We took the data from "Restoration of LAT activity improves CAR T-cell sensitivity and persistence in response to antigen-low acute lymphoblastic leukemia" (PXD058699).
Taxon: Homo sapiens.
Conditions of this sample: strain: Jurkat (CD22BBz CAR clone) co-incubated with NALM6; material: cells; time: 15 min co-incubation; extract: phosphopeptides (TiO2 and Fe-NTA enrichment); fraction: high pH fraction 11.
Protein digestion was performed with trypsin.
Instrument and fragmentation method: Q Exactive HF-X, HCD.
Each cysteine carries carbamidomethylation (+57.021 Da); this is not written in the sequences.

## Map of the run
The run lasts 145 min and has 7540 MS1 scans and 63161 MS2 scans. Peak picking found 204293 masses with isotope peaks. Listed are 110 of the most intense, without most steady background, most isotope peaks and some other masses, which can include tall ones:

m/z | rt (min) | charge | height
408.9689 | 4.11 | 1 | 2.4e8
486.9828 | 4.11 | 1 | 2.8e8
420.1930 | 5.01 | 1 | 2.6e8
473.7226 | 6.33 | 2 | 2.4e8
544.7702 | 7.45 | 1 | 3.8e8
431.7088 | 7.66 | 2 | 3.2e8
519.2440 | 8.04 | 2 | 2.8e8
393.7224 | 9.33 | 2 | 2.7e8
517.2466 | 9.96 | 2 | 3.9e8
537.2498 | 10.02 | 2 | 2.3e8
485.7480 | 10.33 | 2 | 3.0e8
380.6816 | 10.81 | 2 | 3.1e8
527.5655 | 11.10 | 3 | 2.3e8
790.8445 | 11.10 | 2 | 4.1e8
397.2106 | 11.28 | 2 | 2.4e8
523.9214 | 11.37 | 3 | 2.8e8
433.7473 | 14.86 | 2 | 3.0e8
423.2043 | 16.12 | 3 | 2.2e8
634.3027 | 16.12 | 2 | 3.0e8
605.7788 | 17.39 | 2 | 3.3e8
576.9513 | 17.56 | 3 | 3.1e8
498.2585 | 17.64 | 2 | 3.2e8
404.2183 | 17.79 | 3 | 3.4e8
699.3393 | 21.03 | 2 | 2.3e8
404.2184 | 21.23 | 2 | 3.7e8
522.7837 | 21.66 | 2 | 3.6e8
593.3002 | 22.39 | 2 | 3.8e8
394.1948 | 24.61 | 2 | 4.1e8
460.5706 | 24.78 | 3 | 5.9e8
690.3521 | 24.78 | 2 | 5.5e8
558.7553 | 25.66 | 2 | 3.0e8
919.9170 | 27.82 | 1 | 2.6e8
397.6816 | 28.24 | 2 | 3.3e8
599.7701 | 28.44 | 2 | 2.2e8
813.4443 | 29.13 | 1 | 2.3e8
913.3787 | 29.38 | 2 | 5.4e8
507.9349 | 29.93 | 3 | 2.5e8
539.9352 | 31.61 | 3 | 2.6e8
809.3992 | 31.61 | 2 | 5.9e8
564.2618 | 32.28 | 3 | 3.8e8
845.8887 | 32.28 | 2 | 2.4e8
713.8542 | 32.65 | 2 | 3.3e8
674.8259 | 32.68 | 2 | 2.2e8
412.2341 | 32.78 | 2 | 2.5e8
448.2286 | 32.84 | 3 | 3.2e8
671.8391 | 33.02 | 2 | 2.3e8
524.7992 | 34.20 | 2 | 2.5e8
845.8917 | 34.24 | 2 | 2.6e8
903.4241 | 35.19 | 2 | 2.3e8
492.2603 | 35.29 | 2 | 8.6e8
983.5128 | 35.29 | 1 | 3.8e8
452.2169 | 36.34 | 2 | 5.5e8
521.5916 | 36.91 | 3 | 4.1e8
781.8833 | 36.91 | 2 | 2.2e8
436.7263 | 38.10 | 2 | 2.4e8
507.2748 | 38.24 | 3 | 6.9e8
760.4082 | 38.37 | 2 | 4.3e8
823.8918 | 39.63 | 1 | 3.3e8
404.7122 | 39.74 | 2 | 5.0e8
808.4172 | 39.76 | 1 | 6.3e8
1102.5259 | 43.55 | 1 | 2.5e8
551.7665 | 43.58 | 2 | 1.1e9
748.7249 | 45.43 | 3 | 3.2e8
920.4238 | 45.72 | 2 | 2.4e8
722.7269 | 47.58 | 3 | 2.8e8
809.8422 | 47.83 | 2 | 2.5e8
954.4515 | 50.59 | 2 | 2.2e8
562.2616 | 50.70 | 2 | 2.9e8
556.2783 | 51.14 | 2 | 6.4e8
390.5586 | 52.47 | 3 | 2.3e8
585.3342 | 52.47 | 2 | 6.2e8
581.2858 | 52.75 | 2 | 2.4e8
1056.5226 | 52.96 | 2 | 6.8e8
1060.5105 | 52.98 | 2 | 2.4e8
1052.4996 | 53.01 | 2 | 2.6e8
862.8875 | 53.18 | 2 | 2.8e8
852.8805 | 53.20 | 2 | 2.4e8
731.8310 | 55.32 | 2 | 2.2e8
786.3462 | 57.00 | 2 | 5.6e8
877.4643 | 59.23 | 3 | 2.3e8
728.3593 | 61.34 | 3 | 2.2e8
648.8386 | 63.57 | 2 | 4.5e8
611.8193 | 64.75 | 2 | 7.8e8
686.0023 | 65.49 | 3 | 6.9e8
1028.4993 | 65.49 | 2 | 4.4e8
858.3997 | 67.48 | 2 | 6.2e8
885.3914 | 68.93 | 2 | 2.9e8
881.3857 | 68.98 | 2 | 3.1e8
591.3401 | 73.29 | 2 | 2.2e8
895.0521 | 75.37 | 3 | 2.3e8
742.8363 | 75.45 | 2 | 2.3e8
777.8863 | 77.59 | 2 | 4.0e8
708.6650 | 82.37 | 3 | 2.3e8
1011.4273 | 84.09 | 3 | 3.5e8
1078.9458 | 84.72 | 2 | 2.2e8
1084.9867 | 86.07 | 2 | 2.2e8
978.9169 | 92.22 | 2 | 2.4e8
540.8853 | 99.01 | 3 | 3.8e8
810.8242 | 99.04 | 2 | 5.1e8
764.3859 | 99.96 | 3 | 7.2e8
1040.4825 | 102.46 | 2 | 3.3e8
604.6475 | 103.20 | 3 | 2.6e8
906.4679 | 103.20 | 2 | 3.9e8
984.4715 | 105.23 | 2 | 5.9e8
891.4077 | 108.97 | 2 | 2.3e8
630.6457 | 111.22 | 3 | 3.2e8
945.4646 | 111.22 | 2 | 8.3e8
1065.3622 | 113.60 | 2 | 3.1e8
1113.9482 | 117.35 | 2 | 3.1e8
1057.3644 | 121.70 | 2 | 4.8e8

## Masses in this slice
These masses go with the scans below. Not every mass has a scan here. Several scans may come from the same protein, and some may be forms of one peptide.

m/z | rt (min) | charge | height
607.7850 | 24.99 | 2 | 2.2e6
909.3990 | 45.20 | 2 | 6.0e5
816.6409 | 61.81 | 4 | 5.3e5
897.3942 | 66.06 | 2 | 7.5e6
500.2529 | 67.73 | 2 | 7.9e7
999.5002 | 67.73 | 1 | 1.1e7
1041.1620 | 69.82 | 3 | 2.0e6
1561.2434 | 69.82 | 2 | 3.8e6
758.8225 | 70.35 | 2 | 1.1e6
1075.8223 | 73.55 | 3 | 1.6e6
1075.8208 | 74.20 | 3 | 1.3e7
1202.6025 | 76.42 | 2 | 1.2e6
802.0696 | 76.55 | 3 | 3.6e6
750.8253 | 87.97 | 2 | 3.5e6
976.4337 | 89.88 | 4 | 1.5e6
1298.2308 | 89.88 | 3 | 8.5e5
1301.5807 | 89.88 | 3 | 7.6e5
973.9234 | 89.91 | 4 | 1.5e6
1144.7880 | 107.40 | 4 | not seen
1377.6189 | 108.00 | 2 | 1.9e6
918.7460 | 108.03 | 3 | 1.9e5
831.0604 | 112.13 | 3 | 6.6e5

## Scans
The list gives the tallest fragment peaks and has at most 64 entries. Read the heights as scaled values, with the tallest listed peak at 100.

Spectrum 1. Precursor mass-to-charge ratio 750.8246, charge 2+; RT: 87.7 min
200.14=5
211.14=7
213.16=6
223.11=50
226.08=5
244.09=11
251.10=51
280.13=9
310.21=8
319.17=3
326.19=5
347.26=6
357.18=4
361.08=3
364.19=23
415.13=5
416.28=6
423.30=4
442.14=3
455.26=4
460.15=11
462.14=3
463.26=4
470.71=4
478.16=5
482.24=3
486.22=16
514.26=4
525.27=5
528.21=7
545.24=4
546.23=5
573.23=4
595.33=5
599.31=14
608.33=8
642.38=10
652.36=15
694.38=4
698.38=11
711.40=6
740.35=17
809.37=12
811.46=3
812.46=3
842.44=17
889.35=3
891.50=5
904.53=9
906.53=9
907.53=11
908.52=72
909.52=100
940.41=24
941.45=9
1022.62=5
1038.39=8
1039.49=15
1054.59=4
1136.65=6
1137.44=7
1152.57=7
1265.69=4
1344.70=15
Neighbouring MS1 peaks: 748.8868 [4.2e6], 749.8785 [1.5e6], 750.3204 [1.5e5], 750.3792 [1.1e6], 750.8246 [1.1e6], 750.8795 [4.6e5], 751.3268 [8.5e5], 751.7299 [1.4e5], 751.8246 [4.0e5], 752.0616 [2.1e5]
Candidate sequences:
1. SYIVMS(ph)PES(ph)PVK(+4) [secure, 99%]
Identified fragments:
223.11,a2+
251.10,b2+
347.26,y3+
364.19,b3+
416.28,y4-H3PO4+
463.26,b4+
470.71,y8-H3PO4++
514.26,y4+
642.38,y6-H3PO4+
740.35,y6+
809.37,y7-H3PO4+
889.35,y7-H2O+
940.41,y8-H3PO4+
1038.39,y8+
1039.49,y9-H3PO4+
1152.57,y10-H3PO4+

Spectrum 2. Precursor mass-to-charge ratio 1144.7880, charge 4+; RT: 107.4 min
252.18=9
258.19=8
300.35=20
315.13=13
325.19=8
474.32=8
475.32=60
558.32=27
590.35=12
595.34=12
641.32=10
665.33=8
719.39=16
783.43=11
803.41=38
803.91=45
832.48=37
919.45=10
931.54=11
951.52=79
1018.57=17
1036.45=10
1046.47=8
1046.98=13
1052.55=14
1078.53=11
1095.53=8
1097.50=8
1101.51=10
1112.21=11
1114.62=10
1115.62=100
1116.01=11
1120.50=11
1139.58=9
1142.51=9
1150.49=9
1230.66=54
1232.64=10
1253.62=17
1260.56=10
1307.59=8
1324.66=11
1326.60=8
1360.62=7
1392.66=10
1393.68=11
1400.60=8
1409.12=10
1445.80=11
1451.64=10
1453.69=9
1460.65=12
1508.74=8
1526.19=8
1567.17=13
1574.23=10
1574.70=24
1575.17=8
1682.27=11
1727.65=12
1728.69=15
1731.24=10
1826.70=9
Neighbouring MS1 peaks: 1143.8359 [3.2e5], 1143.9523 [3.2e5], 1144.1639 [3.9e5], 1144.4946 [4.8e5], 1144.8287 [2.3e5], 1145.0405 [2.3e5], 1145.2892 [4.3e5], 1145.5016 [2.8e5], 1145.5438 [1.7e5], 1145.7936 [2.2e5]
Candidate sequences:
1. GQEPNDTNQYLK(+4)PPSR(+6)PS(ph)PDSSESDWETLDPSVLEDPNLK(+4) [uncertain, 50%]
2. GQEPNDTNQYLK(+4)PPS(ph)R(+6)PSPDSSESDWETLDPSVLEDPNLK(+4) [outside chance, 10%]
3. GQEPNDTNQYLK(+4)PPSR(+6)PSPDS(ph)SESDWETLDPSVLEDPNLK(+4) [outside chance, 10%]
4. GQEPNDTNQYLK(+4)PPSR(+6)PSPDSS(ph)ESDWETLDPSVLEDPNLK(+4) [outside chance, 10%]
The doubt is over which residue is modified.
Identified fragments (best match):
315.13,b3+
325.19,int PNL
475.32,y4+
558.32,y10++
590.35,y5+
719.39,y6+
832.48,y7+
931.54,y8+
1018.57,y9+
1115.62,y10+
1230.66,y11+
1260.56,b11+
1392.66,b12+
1400.60,b25-NH3++
1409.12,b25++
1682.27,b30-H3PO4++
1731.24,b30++

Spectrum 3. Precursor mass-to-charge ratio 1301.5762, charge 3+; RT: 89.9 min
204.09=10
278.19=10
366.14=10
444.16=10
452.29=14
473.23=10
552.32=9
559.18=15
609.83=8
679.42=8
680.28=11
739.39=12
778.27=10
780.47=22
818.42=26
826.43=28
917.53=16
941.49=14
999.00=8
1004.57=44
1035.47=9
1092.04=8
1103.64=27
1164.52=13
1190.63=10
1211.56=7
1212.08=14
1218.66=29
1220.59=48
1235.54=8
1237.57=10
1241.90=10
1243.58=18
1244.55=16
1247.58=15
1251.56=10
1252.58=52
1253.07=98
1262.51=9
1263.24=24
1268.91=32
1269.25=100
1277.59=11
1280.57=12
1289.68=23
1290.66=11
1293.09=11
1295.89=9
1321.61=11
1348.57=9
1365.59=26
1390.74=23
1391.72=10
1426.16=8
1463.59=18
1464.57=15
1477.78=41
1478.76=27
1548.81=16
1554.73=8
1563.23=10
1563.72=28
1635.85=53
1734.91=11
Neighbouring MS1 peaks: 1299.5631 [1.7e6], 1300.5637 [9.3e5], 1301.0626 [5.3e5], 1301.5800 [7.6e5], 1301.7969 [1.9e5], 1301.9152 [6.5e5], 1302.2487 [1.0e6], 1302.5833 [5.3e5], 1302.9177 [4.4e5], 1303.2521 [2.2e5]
Candidate sequences:
1. K(+4)S(ph)M(ox)SEDGGLQESNPCADDFVSASTADVSHTNLGTIR(+6) [uncertain, 55%]
2. K(+4)SM(ox)S(ph)EDGGLQESNPCADDFVSASTADVSHTNLGTIR(+6) [uncertain, 45%]
The doubt is over which residue is modified.
Identified fragments (best match):
444.16,int PCAD
452.29,y4+
552.32,y10++
559.18,int PCADD
609.83,y11++
679.42,y6+
680.28,b6-H3PO4+
739.39,y14++
778.27,b6+
780.47,y7+
818.42,y16++
917.53,y8+
941.49,y18++
999.00,y19++
1004.57,y9+
1035.47,b10-H3PO4+
1092.04,y21++
1103.64,y10+
1164.52,b11-H3PO4+
1211.56,y23-H2O++
1212.08,y23-NH3++
1218.66,y11+
1220.59,y23++
1251.56,b12-H3PO4+
1262.51,b11+
1268.91,prec-H3PO4+++
1269.25,prec-H3PO4+++ M+1
1277.59,y24++
1289.68,y12+
1295.89,prec-NH3+++
1365.59,b13-H3PO4+
1390.74,y13+
1463.59,b13+
1477.78,y14+
1548.81,y15+
1554.73,y30-NH3++
1563.23,y30++
1563.72,y30++ M+1
1635.85,y16+
1734.91,y17+

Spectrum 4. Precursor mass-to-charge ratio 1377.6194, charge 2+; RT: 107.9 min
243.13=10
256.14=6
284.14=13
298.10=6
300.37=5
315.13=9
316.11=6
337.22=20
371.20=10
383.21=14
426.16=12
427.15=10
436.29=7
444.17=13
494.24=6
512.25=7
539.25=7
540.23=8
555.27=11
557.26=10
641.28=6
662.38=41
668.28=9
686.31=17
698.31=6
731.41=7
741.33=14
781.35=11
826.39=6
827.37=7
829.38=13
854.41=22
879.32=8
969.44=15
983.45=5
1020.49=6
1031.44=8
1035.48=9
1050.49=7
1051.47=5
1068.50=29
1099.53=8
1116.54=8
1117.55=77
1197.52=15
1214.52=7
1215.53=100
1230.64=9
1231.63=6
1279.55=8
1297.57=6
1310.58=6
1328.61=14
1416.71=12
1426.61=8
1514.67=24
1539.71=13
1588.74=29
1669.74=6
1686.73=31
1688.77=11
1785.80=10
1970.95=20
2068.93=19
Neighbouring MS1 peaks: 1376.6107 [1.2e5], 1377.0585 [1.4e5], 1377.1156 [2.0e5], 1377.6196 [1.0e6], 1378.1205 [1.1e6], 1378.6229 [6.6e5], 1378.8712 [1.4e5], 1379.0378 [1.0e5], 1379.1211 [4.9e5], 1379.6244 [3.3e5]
Candidate sequences:
1. LEQGEEPWVGDGEIPSSDS(ph)PEVWK(+4) [secure, 99%]
Identified fragments:
243.13,b2+
256.14,int PW-CO
284.14,int PW
298.10,int GEE-H2O
315.13,int EQG
316.11,int GEE
337.22,y2+
371.20,b3+
383.21,int PWV
436.29,y3+
444.17,int EQGE
539.25,b5-H2O+
540.23,b5-NH3+
557.26,b5+
662.38,y5+
668.28,b6-H2O+
686.31,b6+
731.41,y6-H3PO4+
829.38,y6+
969.44,b8+
1020.49,y9-H3PO4+
1031.44,y8+
1050.49,b9-H2O+
1051.47,b9-NH3+
1068.50,b9+
1117.55,y10-H3PO4+
1197.52,y10-H2O+
1215.53,y10+
1230.64,y11-H3PO4+
1279.55,b12-H2O+
1297.57,b12+
1328.61,y11+
1416.71,y13-H3PO4+
1426.61,b13+
1514.67,y13+
1539.71,b14+
1588.74,y15-H3PO4+
1686.73,y15+
1785.80,y16+
1970.95,y18-H3PO4+
2068.93,y18+

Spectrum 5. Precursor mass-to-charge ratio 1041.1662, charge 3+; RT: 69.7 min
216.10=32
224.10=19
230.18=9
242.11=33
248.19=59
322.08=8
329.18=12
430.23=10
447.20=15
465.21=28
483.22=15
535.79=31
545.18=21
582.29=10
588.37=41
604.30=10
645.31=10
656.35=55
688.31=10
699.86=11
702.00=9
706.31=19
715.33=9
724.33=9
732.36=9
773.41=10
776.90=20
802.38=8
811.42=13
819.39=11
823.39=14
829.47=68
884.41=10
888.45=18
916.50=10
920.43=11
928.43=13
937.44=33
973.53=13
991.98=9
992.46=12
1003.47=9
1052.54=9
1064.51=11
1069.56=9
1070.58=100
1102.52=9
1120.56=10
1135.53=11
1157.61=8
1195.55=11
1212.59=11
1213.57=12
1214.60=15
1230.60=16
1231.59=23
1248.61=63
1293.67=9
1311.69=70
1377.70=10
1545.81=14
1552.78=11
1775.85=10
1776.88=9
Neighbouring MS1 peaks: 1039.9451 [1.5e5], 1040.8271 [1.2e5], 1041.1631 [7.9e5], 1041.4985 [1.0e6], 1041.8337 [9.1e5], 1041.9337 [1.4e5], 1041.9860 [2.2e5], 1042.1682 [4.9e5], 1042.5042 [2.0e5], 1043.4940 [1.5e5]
Candidate sequences:
1. TNLTSQSSTTNLPGS(ph)PGSPGSPGSPGSPGSVPK(+4) [secure, 99%]
Identified fragments:
216.10,b2+
224.10,int PGS-H2O
230.18,y2-H2O+
242.11,int PGS
248.19,y2+
322.08,int PGS(ph)
329.18,b3+
430.23,b4+
483.22,int PGSPGS
535.79,y12++
588.37,y6+
656.35,y15++
699.86,y16++
715.33,b7-NH3+
732.36,b7+
776.90,y18++
811.42,y19-H3PO4++
819.39,b8+
829.47,y9+
888.45,y21-H3PO4++
916.50,y10+
920.43,b9+
928.43,y21-H2O++
937.44,y21++
973.53,y11+
1003.47,b10-H2O+
1052.54,y24-H3PO4++
1070.58,y12+
1135.53,b11+
1157.61,y13+
1230.60,b12-H2O+
1231.59,b12-NH3+
1248.61,b12+
1293.67,y15-H2O+
1311.69,y15+
1552.78,y18+

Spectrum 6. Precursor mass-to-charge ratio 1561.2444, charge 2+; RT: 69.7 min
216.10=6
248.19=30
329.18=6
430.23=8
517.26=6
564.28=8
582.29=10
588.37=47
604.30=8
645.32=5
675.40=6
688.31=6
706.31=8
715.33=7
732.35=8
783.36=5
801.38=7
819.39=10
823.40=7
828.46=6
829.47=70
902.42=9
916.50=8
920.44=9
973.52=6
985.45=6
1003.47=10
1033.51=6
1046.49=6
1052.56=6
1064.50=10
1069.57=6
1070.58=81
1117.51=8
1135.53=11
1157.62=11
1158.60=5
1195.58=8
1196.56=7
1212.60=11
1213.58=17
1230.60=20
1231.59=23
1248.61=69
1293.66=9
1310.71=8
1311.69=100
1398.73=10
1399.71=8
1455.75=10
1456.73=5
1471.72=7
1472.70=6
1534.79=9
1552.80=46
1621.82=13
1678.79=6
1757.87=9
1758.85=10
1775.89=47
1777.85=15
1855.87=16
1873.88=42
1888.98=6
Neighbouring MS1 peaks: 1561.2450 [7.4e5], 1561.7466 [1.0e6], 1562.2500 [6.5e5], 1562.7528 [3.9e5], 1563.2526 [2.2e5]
Same neutral mass as scan 5, in a different charge state and at about the same time. The peaks in common include scan 5's y6+, y9+, y10+, y11+, y12+, y13+, y15+ and y18+.
Candidate sequences:
1. TNLTSQSSTTNLPGS(ph)PGSPGSPGSPGSPGSVPK(+4) [secure, 99%]
Identified fragments:
216.10,b2+
248.19,y2+
329.18,b3+
430.23,b4+
517.26,b5+
588.37,y6+
645.32,b6+
675.40,y7+
715.33,b7-NH3+
732.35,b7+
801.38,b8-H2O+
819.39,b8+
829.47,y9+
902.42,b9-H2O+
916.50,y10+
920.44,b9+
973.52,y11+
985.45,y22-NH3++
1003.47,b10-H2O+
1052.56,y12-H2O+
1070.58,y12+
1117.51,b11-H2O+
1135.53,b11+
1157.62,y13+
1195.58,y26++
1230.60,b12-H2O+
1231.59,b12-NH3+
1248.61,b12+
1293.66,y15-H2O+
1311.69,y15+
1398.73,y16+
1455.75,y17+
1471.72,b15-H3PO4+
1534.79,y18-H2O+
1552.80,y18+
1621.82,y19-H3PO4+
1775.89,y21-H3PO4+
1855.87,y21-H2O+
1873.88,y21+
1888.98,y22-H3PO4+

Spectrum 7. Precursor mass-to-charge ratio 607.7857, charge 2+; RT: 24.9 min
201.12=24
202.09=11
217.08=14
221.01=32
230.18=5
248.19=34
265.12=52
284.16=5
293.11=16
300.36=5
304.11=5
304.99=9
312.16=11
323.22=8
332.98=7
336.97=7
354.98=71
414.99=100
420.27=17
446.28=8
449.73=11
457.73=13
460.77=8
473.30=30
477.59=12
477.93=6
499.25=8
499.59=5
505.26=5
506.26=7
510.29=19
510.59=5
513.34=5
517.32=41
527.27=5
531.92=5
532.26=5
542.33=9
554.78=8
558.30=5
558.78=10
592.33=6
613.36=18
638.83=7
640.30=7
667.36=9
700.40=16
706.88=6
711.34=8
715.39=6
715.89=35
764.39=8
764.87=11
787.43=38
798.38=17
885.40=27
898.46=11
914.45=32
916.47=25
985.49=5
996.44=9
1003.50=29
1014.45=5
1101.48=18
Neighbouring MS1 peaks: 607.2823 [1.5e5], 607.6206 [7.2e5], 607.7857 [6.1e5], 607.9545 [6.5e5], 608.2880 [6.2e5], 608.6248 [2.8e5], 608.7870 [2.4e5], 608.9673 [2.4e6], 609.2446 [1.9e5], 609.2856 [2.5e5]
Candidate sequences:
1. LSESSAS(ph)PQPK(+4) [secure, 99%]
Identified fragments:
201.12,b2+
230.18,y2-H2O+
248.19,y2+
304.11,int SES
312.16,b3-H2O+
473.30,y4+
542.33,y5-H3PO4+
613.36,y6-H3PO4+
640.30,y5+
700.40,y7-H3PO4+
711.34,y6+
787.43,y8-H3PO4+
798.38,y7+
885.40,y8+
916.47,y9-H3PO4+
996.44,y9-H2O+
1003.50,y10-H3PO4+
1014.45,y9+
1101.48,y10+

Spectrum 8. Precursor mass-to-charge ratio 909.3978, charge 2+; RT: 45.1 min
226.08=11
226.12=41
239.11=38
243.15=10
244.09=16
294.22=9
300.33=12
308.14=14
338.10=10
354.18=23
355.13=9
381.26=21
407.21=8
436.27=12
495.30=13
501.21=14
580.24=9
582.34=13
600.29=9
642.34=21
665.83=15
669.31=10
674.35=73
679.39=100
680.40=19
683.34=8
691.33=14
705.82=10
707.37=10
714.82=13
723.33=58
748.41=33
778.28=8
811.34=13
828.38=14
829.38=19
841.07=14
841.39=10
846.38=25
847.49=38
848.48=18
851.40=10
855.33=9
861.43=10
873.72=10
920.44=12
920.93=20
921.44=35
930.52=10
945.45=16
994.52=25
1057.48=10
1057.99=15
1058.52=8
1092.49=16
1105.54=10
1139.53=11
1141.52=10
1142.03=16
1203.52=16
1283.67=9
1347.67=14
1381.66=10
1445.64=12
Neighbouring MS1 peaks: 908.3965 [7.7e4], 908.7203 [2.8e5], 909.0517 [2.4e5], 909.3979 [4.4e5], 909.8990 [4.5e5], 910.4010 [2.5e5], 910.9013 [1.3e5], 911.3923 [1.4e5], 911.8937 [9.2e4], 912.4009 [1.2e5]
Candidate sequences:
1. ENEPQQM(ox)VS(ph)PSNSLR(+6) [secure, 99%]
Identified fragments:
226.08,b2-H2O+
226.12,int PQ
244.09,b2+
294.22,y2+
354.18,int PQQ
355.13,b3-H2O+
381.26,y3+
495.30,y4+
501.21,int PQQM(ox)
580.24,b5-H2O+
582.34,y5+
674.35,y12-H3PO4++
679.39,y6+
691.33,y12-CH4SO++
714.82,y12-NH3++
723.33,y12++
748.41,y7-H3PO4+
828.38,y7-H2O+
846.38,y7+
855.33,b7-H2O+
945.45,y8+
994.52,y9-H3PO4+
1092.49,y9+
1203.52,y10-NH3+
1347.67,y12-H3PO4+
1381.66,y12-CH4SO+
1445.64,y12+

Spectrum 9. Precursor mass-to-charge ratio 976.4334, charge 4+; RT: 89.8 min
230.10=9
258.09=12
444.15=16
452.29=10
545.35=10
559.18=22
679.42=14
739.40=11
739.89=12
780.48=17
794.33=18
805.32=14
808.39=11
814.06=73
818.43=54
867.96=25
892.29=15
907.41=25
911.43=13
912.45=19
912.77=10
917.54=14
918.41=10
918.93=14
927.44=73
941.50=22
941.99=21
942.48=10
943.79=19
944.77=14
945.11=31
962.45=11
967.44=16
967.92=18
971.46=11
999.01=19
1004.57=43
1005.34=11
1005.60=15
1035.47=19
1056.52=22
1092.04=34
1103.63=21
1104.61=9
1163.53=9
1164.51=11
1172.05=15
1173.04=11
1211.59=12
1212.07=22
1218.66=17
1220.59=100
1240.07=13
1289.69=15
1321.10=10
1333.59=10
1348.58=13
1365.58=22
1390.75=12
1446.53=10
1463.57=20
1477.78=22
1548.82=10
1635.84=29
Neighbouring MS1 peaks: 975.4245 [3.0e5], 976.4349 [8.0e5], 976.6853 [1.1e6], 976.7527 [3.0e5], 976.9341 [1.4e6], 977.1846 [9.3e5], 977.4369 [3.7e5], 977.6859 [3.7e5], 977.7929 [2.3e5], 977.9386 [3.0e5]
Candidate sequences:
1. K(+4)S(ph)M(ox)SEDGGLQESNPCADDFVSASTADVSHTNLGTIR(+6) [uncertain, 50%]
2. K(+4)SM(ox)S(ph)EDGGLQESNPCADDFVSASTADVSHTNLGTIR(+6) [uncertain, 50%]
The doubt is over which residue is modified.
Identified fragments (best match):
230.10,int PC-CO
258.09,int PC
452.29,y4+
559.18,int PCADD
679.42,y6+
780.48,y7+
794.33,b8-H3PO4+
814.06,y23+++
818.43,y16++
867.96,y17++
892.29,b8+
907.41,b9-H3PO4+
917.54,y8+
941.50,y18++
999.01,y19++
1004.57,y9+
1035.47,b10-H3PO4+
1056.52,y20++
1092.04,y21++
1103.63,y10+
1163.53,y22-NH3++
1164.51,b11-H3PO4+
1172.05,y22++
1211.59,y23-H2O++
1212.07,y23-NH3++
1218.66,y11+
1220.59,y23++
1289.69,y12+
1321.10,y25++
1365.58,b13-H3PO4+
1390.75,y13+
1446.53,b13-NH3+
1463.57,b13+
1477.78,y14+
1548.82,y15+
1635.84,y16+

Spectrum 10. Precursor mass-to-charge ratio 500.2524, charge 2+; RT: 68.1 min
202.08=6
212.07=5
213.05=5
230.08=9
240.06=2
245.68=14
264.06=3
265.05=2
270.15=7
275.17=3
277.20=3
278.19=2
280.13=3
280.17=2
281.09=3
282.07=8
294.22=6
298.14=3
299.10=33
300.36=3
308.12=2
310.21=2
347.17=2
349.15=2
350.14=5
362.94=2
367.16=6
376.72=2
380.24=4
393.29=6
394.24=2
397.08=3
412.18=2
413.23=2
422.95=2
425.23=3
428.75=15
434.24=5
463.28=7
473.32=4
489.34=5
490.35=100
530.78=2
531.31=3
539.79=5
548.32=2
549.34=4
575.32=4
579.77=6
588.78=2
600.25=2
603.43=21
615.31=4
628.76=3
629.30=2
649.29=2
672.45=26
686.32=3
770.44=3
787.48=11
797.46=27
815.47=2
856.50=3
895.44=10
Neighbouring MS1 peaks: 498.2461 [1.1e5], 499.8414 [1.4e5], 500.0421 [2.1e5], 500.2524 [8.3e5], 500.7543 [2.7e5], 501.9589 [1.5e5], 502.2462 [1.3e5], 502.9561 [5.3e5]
Candidate sequences:
1. NDS(ph)LPVLR(+6) [secure, 99%]
Identified fragments:
202.08,a2+
212.07,b2-H2O+
213.05,b2-NH3+
230.08,b2+
245.68,y4++
277.20,y2-NH3+
281.09,int S(ph)L
294.22,y2+
299.10,b3-H3PO4+
310.21,int LPV
393.29,y3+
394.24,y7-H3PO4++
397.08,b3+
412.18,b4-H3PO4+
473.32,y4-NH3+
490.35,y4+
603.43,y5+
672.45,y6-H3PO4+
787.48,y7-H3PO4+

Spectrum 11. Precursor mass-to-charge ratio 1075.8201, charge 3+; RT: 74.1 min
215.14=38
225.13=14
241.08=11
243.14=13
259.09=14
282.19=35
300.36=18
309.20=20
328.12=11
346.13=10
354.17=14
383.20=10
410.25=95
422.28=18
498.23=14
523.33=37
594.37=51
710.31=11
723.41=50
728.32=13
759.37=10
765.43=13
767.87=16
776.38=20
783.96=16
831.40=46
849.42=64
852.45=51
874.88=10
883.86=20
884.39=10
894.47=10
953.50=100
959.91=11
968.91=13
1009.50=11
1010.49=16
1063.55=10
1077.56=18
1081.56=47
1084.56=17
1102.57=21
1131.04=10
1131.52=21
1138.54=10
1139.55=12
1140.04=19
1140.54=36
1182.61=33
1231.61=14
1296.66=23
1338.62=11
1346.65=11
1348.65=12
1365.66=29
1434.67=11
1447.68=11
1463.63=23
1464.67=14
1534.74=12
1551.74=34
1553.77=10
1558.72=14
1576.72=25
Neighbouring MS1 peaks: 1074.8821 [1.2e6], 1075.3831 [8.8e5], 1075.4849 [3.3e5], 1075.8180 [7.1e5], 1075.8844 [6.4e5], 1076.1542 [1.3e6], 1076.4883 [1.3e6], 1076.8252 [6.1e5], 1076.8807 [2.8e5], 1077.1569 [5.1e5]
Candidate sequences:
1. EIEESK(+4)EPGVEDTEWS(ph)NTQTEEAIQTR(+6) [secure, 99%]
Identified fragments:
215.14,a2+
225.13,b2-H2O+
241.08,int EE-H2O
243.14,b2+
259.09,int EE
282.19,y2+
328.12,int EES-H2O
346.13,int EES
354.17,b3-H2O+
383.20,int EPGV
410.25,y3+
523.33,y4+
594.37,y5+
723.41,y6+
776.38,y13-H3PO4++
831.40,b7-H2O+
849.42,b7+
852.45,y7+
953.50,y8+
1063.55,y9-H2O+
1081.56,y9+
1084.56,b10-H2O+
1102.57,b10+
1140.04,y20-H3PO4++
1140.54,y20-H3PO4++ M+1
1182.61,y10+
1231.61,b11+
1296.66,y11+
1365.66,y12-H3PO4+
1447.68,b13+
1551.74,y13-H3PO4+
1558.72,b14-H2O+
1576.72,b14+

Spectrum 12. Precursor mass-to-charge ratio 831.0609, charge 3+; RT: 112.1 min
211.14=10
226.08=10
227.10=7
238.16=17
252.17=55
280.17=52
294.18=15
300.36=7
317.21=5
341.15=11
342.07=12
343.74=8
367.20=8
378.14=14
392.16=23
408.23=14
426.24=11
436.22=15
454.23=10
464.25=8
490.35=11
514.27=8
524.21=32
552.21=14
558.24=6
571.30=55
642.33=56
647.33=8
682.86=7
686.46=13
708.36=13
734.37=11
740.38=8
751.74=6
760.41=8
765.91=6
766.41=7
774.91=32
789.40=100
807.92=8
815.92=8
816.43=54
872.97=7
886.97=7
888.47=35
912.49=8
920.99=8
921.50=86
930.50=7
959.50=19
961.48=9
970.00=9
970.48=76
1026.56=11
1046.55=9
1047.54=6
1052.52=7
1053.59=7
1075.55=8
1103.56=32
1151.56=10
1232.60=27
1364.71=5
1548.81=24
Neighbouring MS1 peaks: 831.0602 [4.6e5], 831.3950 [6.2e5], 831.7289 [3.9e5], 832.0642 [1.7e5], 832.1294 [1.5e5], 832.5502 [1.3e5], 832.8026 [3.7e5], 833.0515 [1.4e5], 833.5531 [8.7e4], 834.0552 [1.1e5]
Candidate sequences:
1. SSS(ph)PIPLT(ph)PSK(+4)EGSAVFAGFEGR(+6) [favoured, 70%]
2. S(ph)SSPIPLT(ph)PSK(+4)EGSAVFAGFEGR(+6) [outside chance, 15%]
3. SS(ph)SPIPLT(ph)PSK(+4)EGSAVFAGFEGR(+6) [outside chance, 10%]
The doubt is over which residue is modified.
Identified fragments (best match):
211.14,int PI
238.16,y2+
317.21,int PSK(+4)
341.15,b4-H3PO4+
342.07,b3+
367.20,y3+
378.14,int S(ph)PI
392.16,int PLT(ph)
454.23,b5-H3PO4+
514.27,y4+
524.21,a5+
552.21,b5+
571.30,y5+
642.33,y6+
682.86,y13++
708.36,int PLT(ph)PSK(+4)
765.91,y15-H2O++
766.41,y15-H2O++ M+1
774.91,y15++
789.40,y7+
816.43,y16-H3PO4++
872.97,y17-H3PO4++
888.47,y8+
921.50,y18-H3PO4++
959.50,y9+
961.48,y18-H2O++
970.48,y18++
1026.56,y20-H3PO4++
1046.55,y10+
1075.55,y20++
1103.56,y11+
1232.60,y12+
1364.71,y13+
1548.81,y15+

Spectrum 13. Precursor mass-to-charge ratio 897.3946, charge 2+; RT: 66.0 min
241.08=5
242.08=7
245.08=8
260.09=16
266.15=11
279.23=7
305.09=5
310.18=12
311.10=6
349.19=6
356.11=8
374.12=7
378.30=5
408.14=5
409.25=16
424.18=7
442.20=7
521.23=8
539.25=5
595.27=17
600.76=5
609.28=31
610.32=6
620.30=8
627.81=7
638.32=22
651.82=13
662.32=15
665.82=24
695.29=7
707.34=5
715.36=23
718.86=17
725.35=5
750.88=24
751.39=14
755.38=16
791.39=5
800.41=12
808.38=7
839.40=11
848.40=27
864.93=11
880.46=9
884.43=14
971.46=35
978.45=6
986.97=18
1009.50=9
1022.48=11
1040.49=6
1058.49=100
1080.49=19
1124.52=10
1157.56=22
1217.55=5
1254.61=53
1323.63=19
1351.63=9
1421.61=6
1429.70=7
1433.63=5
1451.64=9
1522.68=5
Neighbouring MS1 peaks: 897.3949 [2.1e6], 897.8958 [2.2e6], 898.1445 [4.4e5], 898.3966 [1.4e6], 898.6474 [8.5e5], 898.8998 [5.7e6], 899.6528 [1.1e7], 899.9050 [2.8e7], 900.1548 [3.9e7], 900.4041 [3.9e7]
Candidate sequences:
1. DGSIS(ph)PVSSECSVVER(+6) [secure, 99%]
Identified fragments:
242.08,b3-H2O+
260.09,b3+
310.18,y2+
409.25,y3+
442.20,b5-H3PO4+
521.23,y9-NH3++
539.25,b6-H3PO4+
627.81,y11++
638.32,b7-H3PO4+
662.32,y12-H3PO4++
718.86,y13-H3PO4++
725.35,b8-H3PO4+
755.38,y6+
848.40,prec-H3PO4++
884.43,y7+
971.46,y8+
1040.49,y9-H2O+
1058.49,y9+
1157.56,y10+
1254.61,y11+
1323.63,y12-H3PO4+
1421.61,y12+

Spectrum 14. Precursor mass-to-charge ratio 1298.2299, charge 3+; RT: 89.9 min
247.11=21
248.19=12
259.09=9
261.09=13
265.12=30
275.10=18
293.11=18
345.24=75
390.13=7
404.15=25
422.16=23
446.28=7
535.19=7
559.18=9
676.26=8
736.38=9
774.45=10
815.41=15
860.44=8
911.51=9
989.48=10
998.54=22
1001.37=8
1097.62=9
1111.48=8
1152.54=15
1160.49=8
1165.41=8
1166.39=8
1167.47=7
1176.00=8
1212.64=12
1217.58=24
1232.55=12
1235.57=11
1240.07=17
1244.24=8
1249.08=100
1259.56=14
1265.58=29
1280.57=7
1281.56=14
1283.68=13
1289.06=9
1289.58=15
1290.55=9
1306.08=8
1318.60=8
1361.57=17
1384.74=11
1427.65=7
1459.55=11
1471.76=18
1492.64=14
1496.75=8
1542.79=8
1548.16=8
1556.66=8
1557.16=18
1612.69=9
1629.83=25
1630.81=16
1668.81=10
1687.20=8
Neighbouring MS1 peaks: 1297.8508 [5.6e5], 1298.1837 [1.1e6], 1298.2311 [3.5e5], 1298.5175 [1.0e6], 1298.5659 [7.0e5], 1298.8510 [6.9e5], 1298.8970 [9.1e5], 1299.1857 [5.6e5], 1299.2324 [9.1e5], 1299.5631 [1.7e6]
Candidate sequences:
1. KS(ph)M(ox)SEDGGLQESNPCADDFVSASTADVSHTNLGTIR [uncertain, 45%]
2. KSM(ox)S(ph)EDGGLQESNPCADDFVSASTADVSHTNLGTIR [uncertain, 45%]
The doubt is over which residue is modified.
Identified fragments (best match):
446.28,y4+
559.18,int PCADD
676.26,b6-H3PO4+
736.38,y14++
774.45,y7+
815.41,y16++
911.51,y8+
998.54,y9+
1001.37,b9+
1097.62,y10+
1160.49,b11-H3PO4+
1212.64,y11+
1217.58,y23++
1265.58,prec-H3PO4+++
1283.68,y12+
1361.57,b13-H3PO4+
1459.55,b13+
1471.76,y14+
1542.79,y15+
1629.83,y16+

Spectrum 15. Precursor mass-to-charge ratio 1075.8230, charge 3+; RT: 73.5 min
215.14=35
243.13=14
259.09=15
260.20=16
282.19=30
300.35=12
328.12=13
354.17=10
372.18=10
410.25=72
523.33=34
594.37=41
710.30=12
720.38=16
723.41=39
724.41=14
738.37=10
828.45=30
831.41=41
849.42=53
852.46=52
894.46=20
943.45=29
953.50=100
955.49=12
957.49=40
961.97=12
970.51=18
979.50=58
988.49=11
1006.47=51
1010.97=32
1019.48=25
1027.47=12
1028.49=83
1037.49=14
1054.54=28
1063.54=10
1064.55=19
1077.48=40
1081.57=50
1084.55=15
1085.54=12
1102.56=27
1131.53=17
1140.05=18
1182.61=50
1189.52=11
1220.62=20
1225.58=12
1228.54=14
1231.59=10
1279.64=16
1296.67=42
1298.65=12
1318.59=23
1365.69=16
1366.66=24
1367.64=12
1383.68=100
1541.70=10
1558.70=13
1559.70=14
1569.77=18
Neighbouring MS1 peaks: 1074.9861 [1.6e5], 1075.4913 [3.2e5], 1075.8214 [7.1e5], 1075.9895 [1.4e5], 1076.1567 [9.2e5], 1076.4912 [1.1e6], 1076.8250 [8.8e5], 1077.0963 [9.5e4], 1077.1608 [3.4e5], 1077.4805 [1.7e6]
Same precursor as scan 11. A modification may sit on another residue here, which would move the fragments between the two sites. The peaks in common include that scan's y4+, y5+, y6+, y7+, y8+, y9+, y10+ and y11+.
Candidate sequences:
1. EIEESK(+4)EPGVEDT(ph)EWSNTQTEEAIQTR(+6) [secure, 98%]
Identified fragments:
215.14,a2+
243.13,b2+
259.09,int EE
282.19,y2+
354.17,b3-H2O+
372.18,b3+
410.25,y3+
523.33,y4+
594.37,y5+
720.38,b6+
723.41,y6+
831.41,b7-H2O+
849.42,b7+
852.46,y7+
953.50,y8+
1063.54,y9-H2O+
1081.57,y9+
1084.55,b10-H2O+
1085.54,b10-NH3+
1102.56,b10+
1182.61,y10+
1231.59,b11+
1279.64,y11-NH3+
1296.67,y11+
1365.69,y12-H2O+
1366.66,y12-NH3+
1383.68,y12+
1558.70,b14-H3PO4+
1559.70,b14-H3PO4+ M+1
1569.77,y13+

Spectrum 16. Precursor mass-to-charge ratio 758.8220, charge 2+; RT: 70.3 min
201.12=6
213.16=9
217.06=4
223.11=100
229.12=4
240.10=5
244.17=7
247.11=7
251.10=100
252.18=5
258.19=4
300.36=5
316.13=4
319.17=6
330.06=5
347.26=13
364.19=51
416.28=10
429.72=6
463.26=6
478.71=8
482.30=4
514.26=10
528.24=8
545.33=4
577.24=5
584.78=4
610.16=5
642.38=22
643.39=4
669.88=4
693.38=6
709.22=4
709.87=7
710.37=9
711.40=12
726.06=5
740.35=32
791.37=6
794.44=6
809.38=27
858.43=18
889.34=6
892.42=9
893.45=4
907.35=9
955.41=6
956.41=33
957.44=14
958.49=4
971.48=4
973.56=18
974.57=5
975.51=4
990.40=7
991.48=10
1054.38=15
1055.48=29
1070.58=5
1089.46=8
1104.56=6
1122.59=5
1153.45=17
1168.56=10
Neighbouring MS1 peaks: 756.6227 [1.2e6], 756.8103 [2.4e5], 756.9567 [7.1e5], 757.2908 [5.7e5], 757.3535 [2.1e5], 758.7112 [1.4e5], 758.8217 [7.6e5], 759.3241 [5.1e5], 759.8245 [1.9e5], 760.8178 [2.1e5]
Relative to scan 1, the neutral mass is about 15.99 Da heavier. The peaks in common include scan 1's b2+, b3+, b4+, y3+, y4+ and y6+. Moved by the same mass: that scan's y8+ to 1054.38.
Candidate sequences:
1. SYIVM(ox)S(ph)PES(ph)PVK(+4) [secure, 99%]
Identified fragments:
213.16,int IV
223.11,a2+
247.11,int VM(ox)
251.10,b2+
347.26,y3+
364.19,b3+
416.28,y4-H3PO4+
463.26,b4+
478.71,y8-H3PO4++
514.26,y4+
528.24,y9-H3PO4++
545.33,y5-H3PO4+
577.24,y9++
584.78,y10-H3PO4++
642.38,y6-H3PO4+
740.35,y6+
809.38,y7-H3PO4+
889.34,y7-H2O+
907.35,y7+
956.41,y8-H3PO4+
1054.38,y8+
1055.48,y9-H3PO4+
1089.46,y9-CH4SO+
1153.45,y9+
1168.56,y10-H3PO4+

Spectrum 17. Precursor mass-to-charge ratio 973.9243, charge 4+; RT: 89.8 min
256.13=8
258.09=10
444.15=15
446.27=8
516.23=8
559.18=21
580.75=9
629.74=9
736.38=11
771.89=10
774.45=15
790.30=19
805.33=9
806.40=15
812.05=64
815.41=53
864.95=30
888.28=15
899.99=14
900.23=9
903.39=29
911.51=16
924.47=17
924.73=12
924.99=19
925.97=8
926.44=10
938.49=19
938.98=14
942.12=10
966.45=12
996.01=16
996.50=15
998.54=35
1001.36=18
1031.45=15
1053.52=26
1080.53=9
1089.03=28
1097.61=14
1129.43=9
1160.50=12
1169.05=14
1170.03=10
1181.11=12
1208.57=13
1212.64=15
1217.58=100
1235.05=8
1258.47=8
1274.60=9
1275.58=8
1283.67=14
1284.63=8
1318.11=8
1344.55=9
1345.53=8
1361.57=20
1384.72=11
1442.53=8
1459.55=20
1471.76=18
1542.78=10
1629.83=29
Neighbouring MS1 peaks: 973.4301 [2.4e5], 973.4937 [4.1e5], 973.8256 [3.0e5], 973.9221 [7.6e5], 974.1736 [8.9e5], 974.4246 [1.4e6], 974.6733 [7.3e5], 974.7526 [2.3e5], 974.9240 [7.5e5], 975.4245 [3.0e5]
Candidate sequences:
1. KS(ph)M(ox)SEDGGLQESNPCADDFVSASTADVSHTNLGTIR [uncertain, 50%]
2. KSM(ox)S(ph)EDGGLQESNPCADDFVSASTADVSHTNLGTIR [uncertain, 50%]
The doubt is over which residue is modified.
Identified fragments (best match):
258.09,int PC
444.15,int PCAD
446.27,y4+
516.23,b10-H3PO4++
559.18,int PCADD
580.75,b11-H3PO4++
629.74,b11++
736.38,y14++
771.89,y15++
774.45,y7+
790.30,b8-H3PO4+
806.40,y16-H2O++
812.05,y23+++
815.41,y16++
864.95,y17++
888.28,b8+
903.39,b9-H3PO4+
911.51,y8+
938.49,y18++
996.01,y19++
998.54,y9+
1001.36,b9+
1031.45,b10-H3PO4+
1053.52,y20++
1080.53,y21-NH3++
1089.03,y21++
1097.61,y10+
1129.43,b10+
1160.50,b11-H3PO4+
1169.05,y22++
1208.57,y23-H2O++
1212.64,y11+
1217.58,y23++
1258.47,b11+
1274.60,y24++
1283.67,y12+
1318.11,y25++
1361.57,b13-H3PO4+
1384.72,y13+
1442.53,b13-NH3+
1459.55,b13+
1471.76,y14+
1542.78,y15+
1629.83,y16+

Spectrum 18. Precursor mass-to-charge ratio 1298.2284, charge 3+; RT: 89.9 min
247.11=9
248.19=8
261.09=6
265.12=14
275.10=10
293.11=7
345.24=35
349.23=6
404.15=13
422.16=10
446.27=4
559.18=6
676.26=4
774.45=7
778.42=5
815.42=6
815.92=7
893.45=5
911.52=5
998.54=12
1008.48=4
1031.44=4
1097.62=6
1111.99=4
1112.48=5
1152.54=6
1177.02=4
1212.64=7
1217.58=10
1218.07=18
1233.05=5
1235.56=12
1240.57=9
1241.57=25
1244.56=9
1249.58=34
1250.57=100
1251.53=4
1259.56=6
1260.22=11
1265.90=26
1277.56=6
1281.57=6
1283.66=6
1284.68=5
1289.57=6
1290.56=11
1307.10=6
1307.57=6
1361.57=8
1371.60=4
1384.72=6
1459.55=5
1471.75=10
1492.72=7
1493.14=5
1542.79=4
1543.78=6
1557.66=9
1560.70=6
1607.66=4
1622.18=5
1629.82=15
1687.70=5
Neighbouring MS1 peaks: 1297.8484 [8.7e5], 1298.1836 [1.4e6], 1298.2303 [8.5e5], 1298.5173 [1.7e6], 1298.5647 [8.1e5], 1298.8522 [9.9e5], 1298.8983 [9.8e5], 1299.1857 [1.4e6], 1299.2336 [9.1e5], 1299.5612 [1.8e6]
Candidate sequences:
1. KS(ph)M(ox)SEDGGLQESNPCADDFVSASTADVSHTNLGTIR [uncertain, 45%]
2. KSM(ox)S(ph)EDGGLQESNPCADDFVSASTADVSHTNLGTIR [uncertain, 40%]
The doubt is over which residue is modified.
Identified fragments (best match):
446.27,y4+
676.26,b6-H3PO4+
774.45,y7+
815.42,y16++
815.92,y16++ M+1
911.52,y8+
998.54,y9+
1031.44,b10-H3PO4+
1097.62,y10+
1212.64,y11+
1217.58,y23++
1218.07,y23++ M+1
1283.66,y12+
1361.57,b13-H3PO4+
1384.72,y13+
1459.55,b13+
1471.75,y14+
1542.79,y15+
1543.78,y15+ M+1
1629.82,y16+

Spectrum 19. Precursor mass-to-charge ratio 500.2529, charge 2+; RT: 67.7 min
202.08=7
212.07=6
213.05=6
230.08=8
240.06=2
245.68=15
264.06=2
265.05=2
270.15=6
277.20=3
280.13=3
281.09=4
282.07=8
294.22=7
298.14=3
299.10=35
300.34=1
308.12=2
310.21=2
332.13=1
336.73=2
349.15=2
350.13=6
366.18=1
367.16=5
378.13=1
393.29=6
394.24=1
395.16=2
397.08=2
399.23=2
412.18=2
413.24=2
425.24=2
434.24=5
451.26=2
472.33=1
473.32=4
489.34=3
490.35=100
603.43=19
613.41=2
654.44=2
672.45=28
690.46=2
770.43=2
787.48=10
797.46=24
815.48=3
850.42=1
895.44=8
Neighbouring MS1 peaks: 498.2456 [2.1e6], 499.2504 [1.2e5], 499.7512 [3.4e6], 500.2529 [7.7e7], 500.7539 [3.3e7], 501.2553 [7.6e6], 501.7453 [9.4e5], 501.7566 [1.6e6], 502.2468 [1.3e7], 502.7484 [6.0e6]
The same precursor as scan 10 and at about the same time. The peaks in common include scan 10's b2+, b3+, y2+, y3+, y4+, y4++ and y5+.
Candidate sequences:
1. NDS(ph)LPVLR(+6) [secure, 99%]
Identified fragments:
202.08,a2+
212.07,b2-H2O+
213.05,b2-NH3+
230.08,b2+
245.68,y4++
277.20,y2-NH3+
281.09,int S(ph)L
294.22,y2+
299.10,b3-H3PO4+
310.21,int LPV
336.73,y6-H3PO4++
393.29,y3+
394.24,y7-H3PO4++
397.08,b3+
412.18,b4-H3PO4+
451.26,prec-H3PO4++
472.33,y4-H2O+
473.32,y4-NH3+
490.35,y4+
603.43,y5+
672.45,y6-H3PO4+
770.43,y6+
787.48,y7-H3PO4+

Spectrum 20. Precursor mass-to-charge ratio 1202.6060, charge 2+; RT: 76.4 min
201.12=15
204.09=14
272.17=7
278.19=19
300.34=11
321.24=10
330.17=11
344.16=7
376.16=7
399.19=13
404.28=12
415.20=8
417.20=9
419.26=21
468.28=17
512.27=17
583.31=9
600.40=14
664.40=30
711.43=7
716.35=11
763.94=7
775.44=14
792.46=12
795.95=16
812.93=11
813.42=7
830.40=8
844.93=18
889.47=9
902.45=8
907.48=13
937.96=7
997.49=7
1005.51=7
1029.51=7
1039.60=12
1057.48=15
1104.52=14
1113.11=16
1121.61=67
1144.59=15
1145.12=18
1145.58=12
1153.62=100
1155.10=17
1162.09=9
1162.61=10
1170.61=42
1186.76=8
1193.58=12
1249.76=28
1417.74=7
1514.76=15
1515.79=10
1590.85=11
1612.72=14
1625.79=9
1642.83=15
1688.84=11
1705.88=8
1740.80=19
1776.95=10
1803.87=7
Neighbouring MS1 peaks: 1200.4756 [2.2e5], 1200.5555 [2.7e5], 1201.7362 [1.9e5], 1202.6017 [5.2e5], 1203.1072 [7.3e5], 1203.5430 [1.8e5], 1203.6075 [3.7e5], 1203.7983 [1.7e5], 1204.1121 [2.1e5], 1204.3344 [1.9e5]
Candidate sequences:
1. SLESLADGGSAS(ph)PIK(+4)DQPVM(ox)AVK(+4) [probable, 85%]
2. SLESLADGGS(ph)ASPIK(+4)DQPVM(ox)AVK(+4) [outside chance, 10%]
The doubt is over which residue is modified.
Identified fragments (best match):
201.12,b2+
321.24,y3+
330.17,b3+
344.16,int PVM(ox)
399.19,b4-H2O+
404.28,y4-CH4SO+
415.20,int PVM(ox)A
417.20,b4+
468.28,y4+
512.27,b5-H2O+
583.31,b6-H2O+
600.40,y6-CH4SO+
664.40,y6+
716.35,b7+
775.44,y7-NH3+
792.46,y7+
795.95,y16-H3PO4++
812.93,y16-CH4SO++
830.40,b9+
844.93,y16++
889.47,y8-H2O+
902.45,y17++
907.48,y8+
937.96,y18++
1029.51,y20-NH3++
1039.60,y9+
1057.48,b12-H3PO4+
1153.62,prec-H3PO4++
1193.58,prec-H2O++
1249.76,y11+
1514.76,b16-H3PO4+
1590.85,y16-H3PO4+
1612.72,b16+
1642.83,b17-H3PO4+
1688.84,y16+
1705.88,y17-H3PO4+
1740.80,b17+
1776.95,y18-H3PO4+
1803.87,y17+

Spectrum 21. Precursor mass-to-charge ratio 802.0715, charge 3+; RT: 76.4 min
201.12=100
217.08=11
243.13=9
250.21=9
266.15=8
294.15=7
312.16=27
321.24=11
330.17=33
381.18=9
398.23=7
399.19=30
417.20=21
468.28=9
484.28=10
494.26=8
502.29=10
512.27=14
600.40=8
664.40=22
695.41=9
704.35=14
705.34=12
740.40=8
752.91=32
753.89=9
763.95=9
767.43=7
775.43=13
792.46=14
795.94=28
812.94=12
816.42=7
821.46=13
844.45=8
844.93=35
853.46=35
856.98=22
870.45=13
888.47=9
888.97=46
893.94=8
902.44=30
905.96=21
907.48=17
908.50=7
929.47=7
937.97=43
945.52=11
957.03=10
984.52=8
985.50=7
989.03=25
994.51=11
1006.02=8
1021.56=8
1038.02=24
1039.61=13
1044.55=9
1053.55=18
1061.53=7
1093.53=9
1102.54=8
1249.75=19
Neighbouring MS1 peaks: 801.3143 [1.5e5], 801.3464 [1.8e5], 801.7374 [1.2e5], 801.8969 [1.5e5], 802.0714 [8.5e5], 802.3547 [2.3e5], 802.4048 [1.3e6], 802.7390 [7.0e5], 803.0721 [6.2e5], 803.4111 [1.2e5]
The same neutral mass as scan 20, at another charge and at about the same time. Recurring here: scan 20's y6+, y7+, y8+, y9+, y11+, y16++, y17++ and y18++.
Candidate sequences:
1. SLESLADGGSAS(ph)PIK(+4)DQPVM(ox)AVK(+4) [probable, 95%]
Identified fragments:
201.12,b2+
217.08,int ES
243.13,int LE
250.21,y2+
312.16,b3-H2O+
321.24,y3+
330.17,b3+
399.19,b4-H2O+
417.20,b4+
468.28,y4+
512.27,b5-H2O+
600.40,y6-CH4SO+
664.40,y6+
695.41,y13-H3PO4++
767.43,y15-H3PO4++
775.43,y7-NH3+
792.46,y7+
795.94,y16-H3PO4++
816.42,y15++
844.93,y16++
853.46,y17-H3PO4++
870.45,b18-H3PO4++
888.97,y18-H3PO4++
893.94,y17-NH3++
902.44,y17++
905.96,y18-CH4SO++
907.48,y8+
937.97,y18++
945.52,y19-H3PO4++
985.50,y19-H2O++
989.03,y20-H3PO4++
994.51,y19++
1006.02,y20-CH4SO++
1038.02,y20++
1039.61,y9+
1053.55,y21-H3PO4++
1093.53,y21-H2O++
1102.54,y21++
1249.75,y11+

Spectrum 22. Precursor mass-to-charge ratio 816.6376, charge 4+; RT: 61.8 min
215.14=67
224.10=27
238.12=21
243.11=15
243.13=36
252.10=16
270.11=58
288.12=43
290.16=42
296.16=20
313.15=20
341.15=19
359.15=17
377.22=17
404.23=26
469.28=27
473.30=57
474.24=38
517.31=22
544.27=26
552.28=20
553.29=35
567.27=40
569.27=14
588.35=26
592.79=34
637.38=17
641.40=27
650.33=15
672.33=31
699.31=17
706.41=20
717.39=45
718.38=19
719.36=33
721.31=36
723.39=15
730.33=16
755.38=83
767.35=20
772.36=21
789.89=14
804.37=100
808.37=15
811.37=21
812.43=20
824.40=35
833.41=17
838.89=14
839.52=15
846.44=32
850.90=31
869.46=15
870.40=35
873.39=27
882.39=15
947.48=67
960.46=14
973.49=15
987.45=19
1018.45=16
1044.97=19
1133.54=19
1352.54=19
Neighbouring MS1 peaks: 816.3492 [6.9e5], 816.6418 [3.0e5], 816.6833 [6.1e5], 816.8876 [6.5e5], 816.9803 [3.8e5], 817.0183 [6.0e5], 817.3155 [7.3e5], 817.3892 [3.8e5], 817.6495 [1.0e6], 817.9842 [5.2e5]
Candidate sequences:
1. KEIEESKEPGVEDTEWSNTQTEEAIQTR [probable, 90%]
Identified fragments:
404.23,y3+
474.24,y8++
517.31,y4+
588.35,y5+
717.39,y6+
730.33,b19+++
846.44,y7+
850.90,b15++
947.48,y8+
973.49,b8+
987.45,b17++

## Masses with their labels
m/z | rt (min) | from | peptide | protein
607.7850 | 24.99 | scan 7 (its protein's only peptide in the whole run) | LSESSAS(ph)PQPK(+4) | MSL3 (rests on one peptide)
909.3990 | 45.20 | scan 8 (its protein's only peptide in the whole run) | ENEPQQM(ox)VS(ph)PSNSLR(+6) | ZNF106 (rests on one peptide)
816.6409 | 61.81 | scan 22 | KEIEESKEPGVEDTEWSNTQTEEAIQTR | VRK1
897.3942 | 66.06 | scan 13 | DGSIS(ph)PVSSECSVVER(+6) | ZBTB44
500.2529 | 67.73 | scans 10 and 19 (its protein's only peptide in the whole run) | NDS(ph)LPVLR(+6) | MFF (rests on one peptide)
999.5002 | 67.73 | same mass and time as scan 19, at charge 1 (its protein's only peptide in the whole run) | NDS(ph)LPVLR(+6) | MFF (rests on one peptide)
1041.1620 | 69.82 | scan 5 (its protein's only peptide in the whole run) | TNLTSQSSTTNLPGS(ph)PGSPGSPGSPGSPGSVPK(+4) | PPP4R3A (rests on one peptide)
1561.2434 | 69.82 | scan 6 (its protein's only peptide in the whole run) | TNLTSQSSTTNLPGS(ph)PGSPGSPGSPGSPGSVPK(+4) | PPP4R3A (rests on one peptide)
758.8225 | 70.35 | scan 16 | SYIVM(ox)S(ph)PES(ph)PVK(+4) | ZBTB44
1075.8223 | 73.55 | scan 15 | EIEESK(+4)EPGVEDT(ph)EWSNTQTEEAIQTR(+6) | VRK1
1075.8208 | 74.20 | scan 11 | EIEESK(+4)EPGVEDTEWS(ph)NTQTEEAIQTR(+6) | VRK1
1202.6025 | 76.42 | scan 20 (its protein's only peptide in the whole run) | SLESLADGGSAS(ph)PIK(+4)DQPVM(ox)AVK(+4) (site uncertain) | FANCE (rests on one peptide)
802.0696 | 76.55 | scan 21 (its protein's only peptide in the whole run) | SLESLADGGSAS(ph)PIK(+4)DQPVM(ox)AVK(+4) | FANCE (rests on one peptide)
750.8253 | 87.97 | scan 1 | SYIVMS(ph)PES(ph)PVK(+4) | ZBTB44
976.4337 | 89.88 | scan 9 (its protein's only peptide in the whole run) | K(+4)S(ph)M(ox)SEDGGLQESNPCADDFVSASTADVSHTNLGTIR(+6) (site uncertain) | AVL9 (rests on one peptide)
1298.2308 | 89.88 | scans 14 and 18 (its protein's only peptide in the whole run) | KS(ph)M(ox)SEDGGLQESNPCADDFVSASTADVSHTNLGTIR (site uncertain) | AVL9 (rests on one peptide)
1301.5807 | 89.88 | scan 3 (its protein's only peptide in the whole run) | K(+4)S(ph)M(ox)SEDGGLQESNPCADDFVSASTADVSHTNLGTIR(+6) (site uncertain) | AVL9 (rests on one peptide)
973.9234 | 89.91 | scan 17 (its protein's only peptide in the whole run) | KS(ph)M(ox)SEDGGLQESNPCADDFVSASTADVSHTNLGTIR (site uncertain) | AVL9 (rests on one peptide)
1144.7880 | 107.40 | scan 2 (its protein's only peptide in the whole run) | GQEPNDTNQYLK(+4)PPSR(+6)PS(ph)PDSSESDWETLDPSVLEDPNLK(+4) (only a guess) | AVL9, if the peptide is right (rests on one peptide)
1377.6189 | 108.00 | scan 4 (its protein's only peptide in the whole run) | LEQGEEPWVGDGEIPSSDS(ph)PEVWK(+4) | ZNF84 (rests on one peptide)
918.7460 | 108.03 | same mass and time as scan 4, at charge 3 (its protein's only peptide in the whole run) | LEQGEEPWVGDGEIPSSDS(ph)PEVWK(+4) | ZNF84 (rests on one peptide)
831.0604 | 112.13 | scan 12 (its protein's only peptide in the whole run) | SSS(ph)PIPLT(ph)PSK(+4)EGSAVFAGFEGR(+6) (site uncertain) | MSL3 (rests on one peptide)

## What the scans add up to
- Scans 1, 13 and 16: 2 peptides of Zinc finger and BTB domain-containing protein 44 (ZBTB44, Q8NCP5). These scans cover residues 157-172 and 186-197 of its 570 residues.
- Scans 7 and 12: 2 peptides of MSL complex subunit 3 (MSL3, Q8N5Y2). These scans cover residues 361-371 and 398-420 of its 521 residues.
- Scans 11, 15 and 22: 2 peptides of Serine/threonine-protein kinase VRK1 (VRK1, Q99986). These scans cover residues 360-387 of its 396 residues.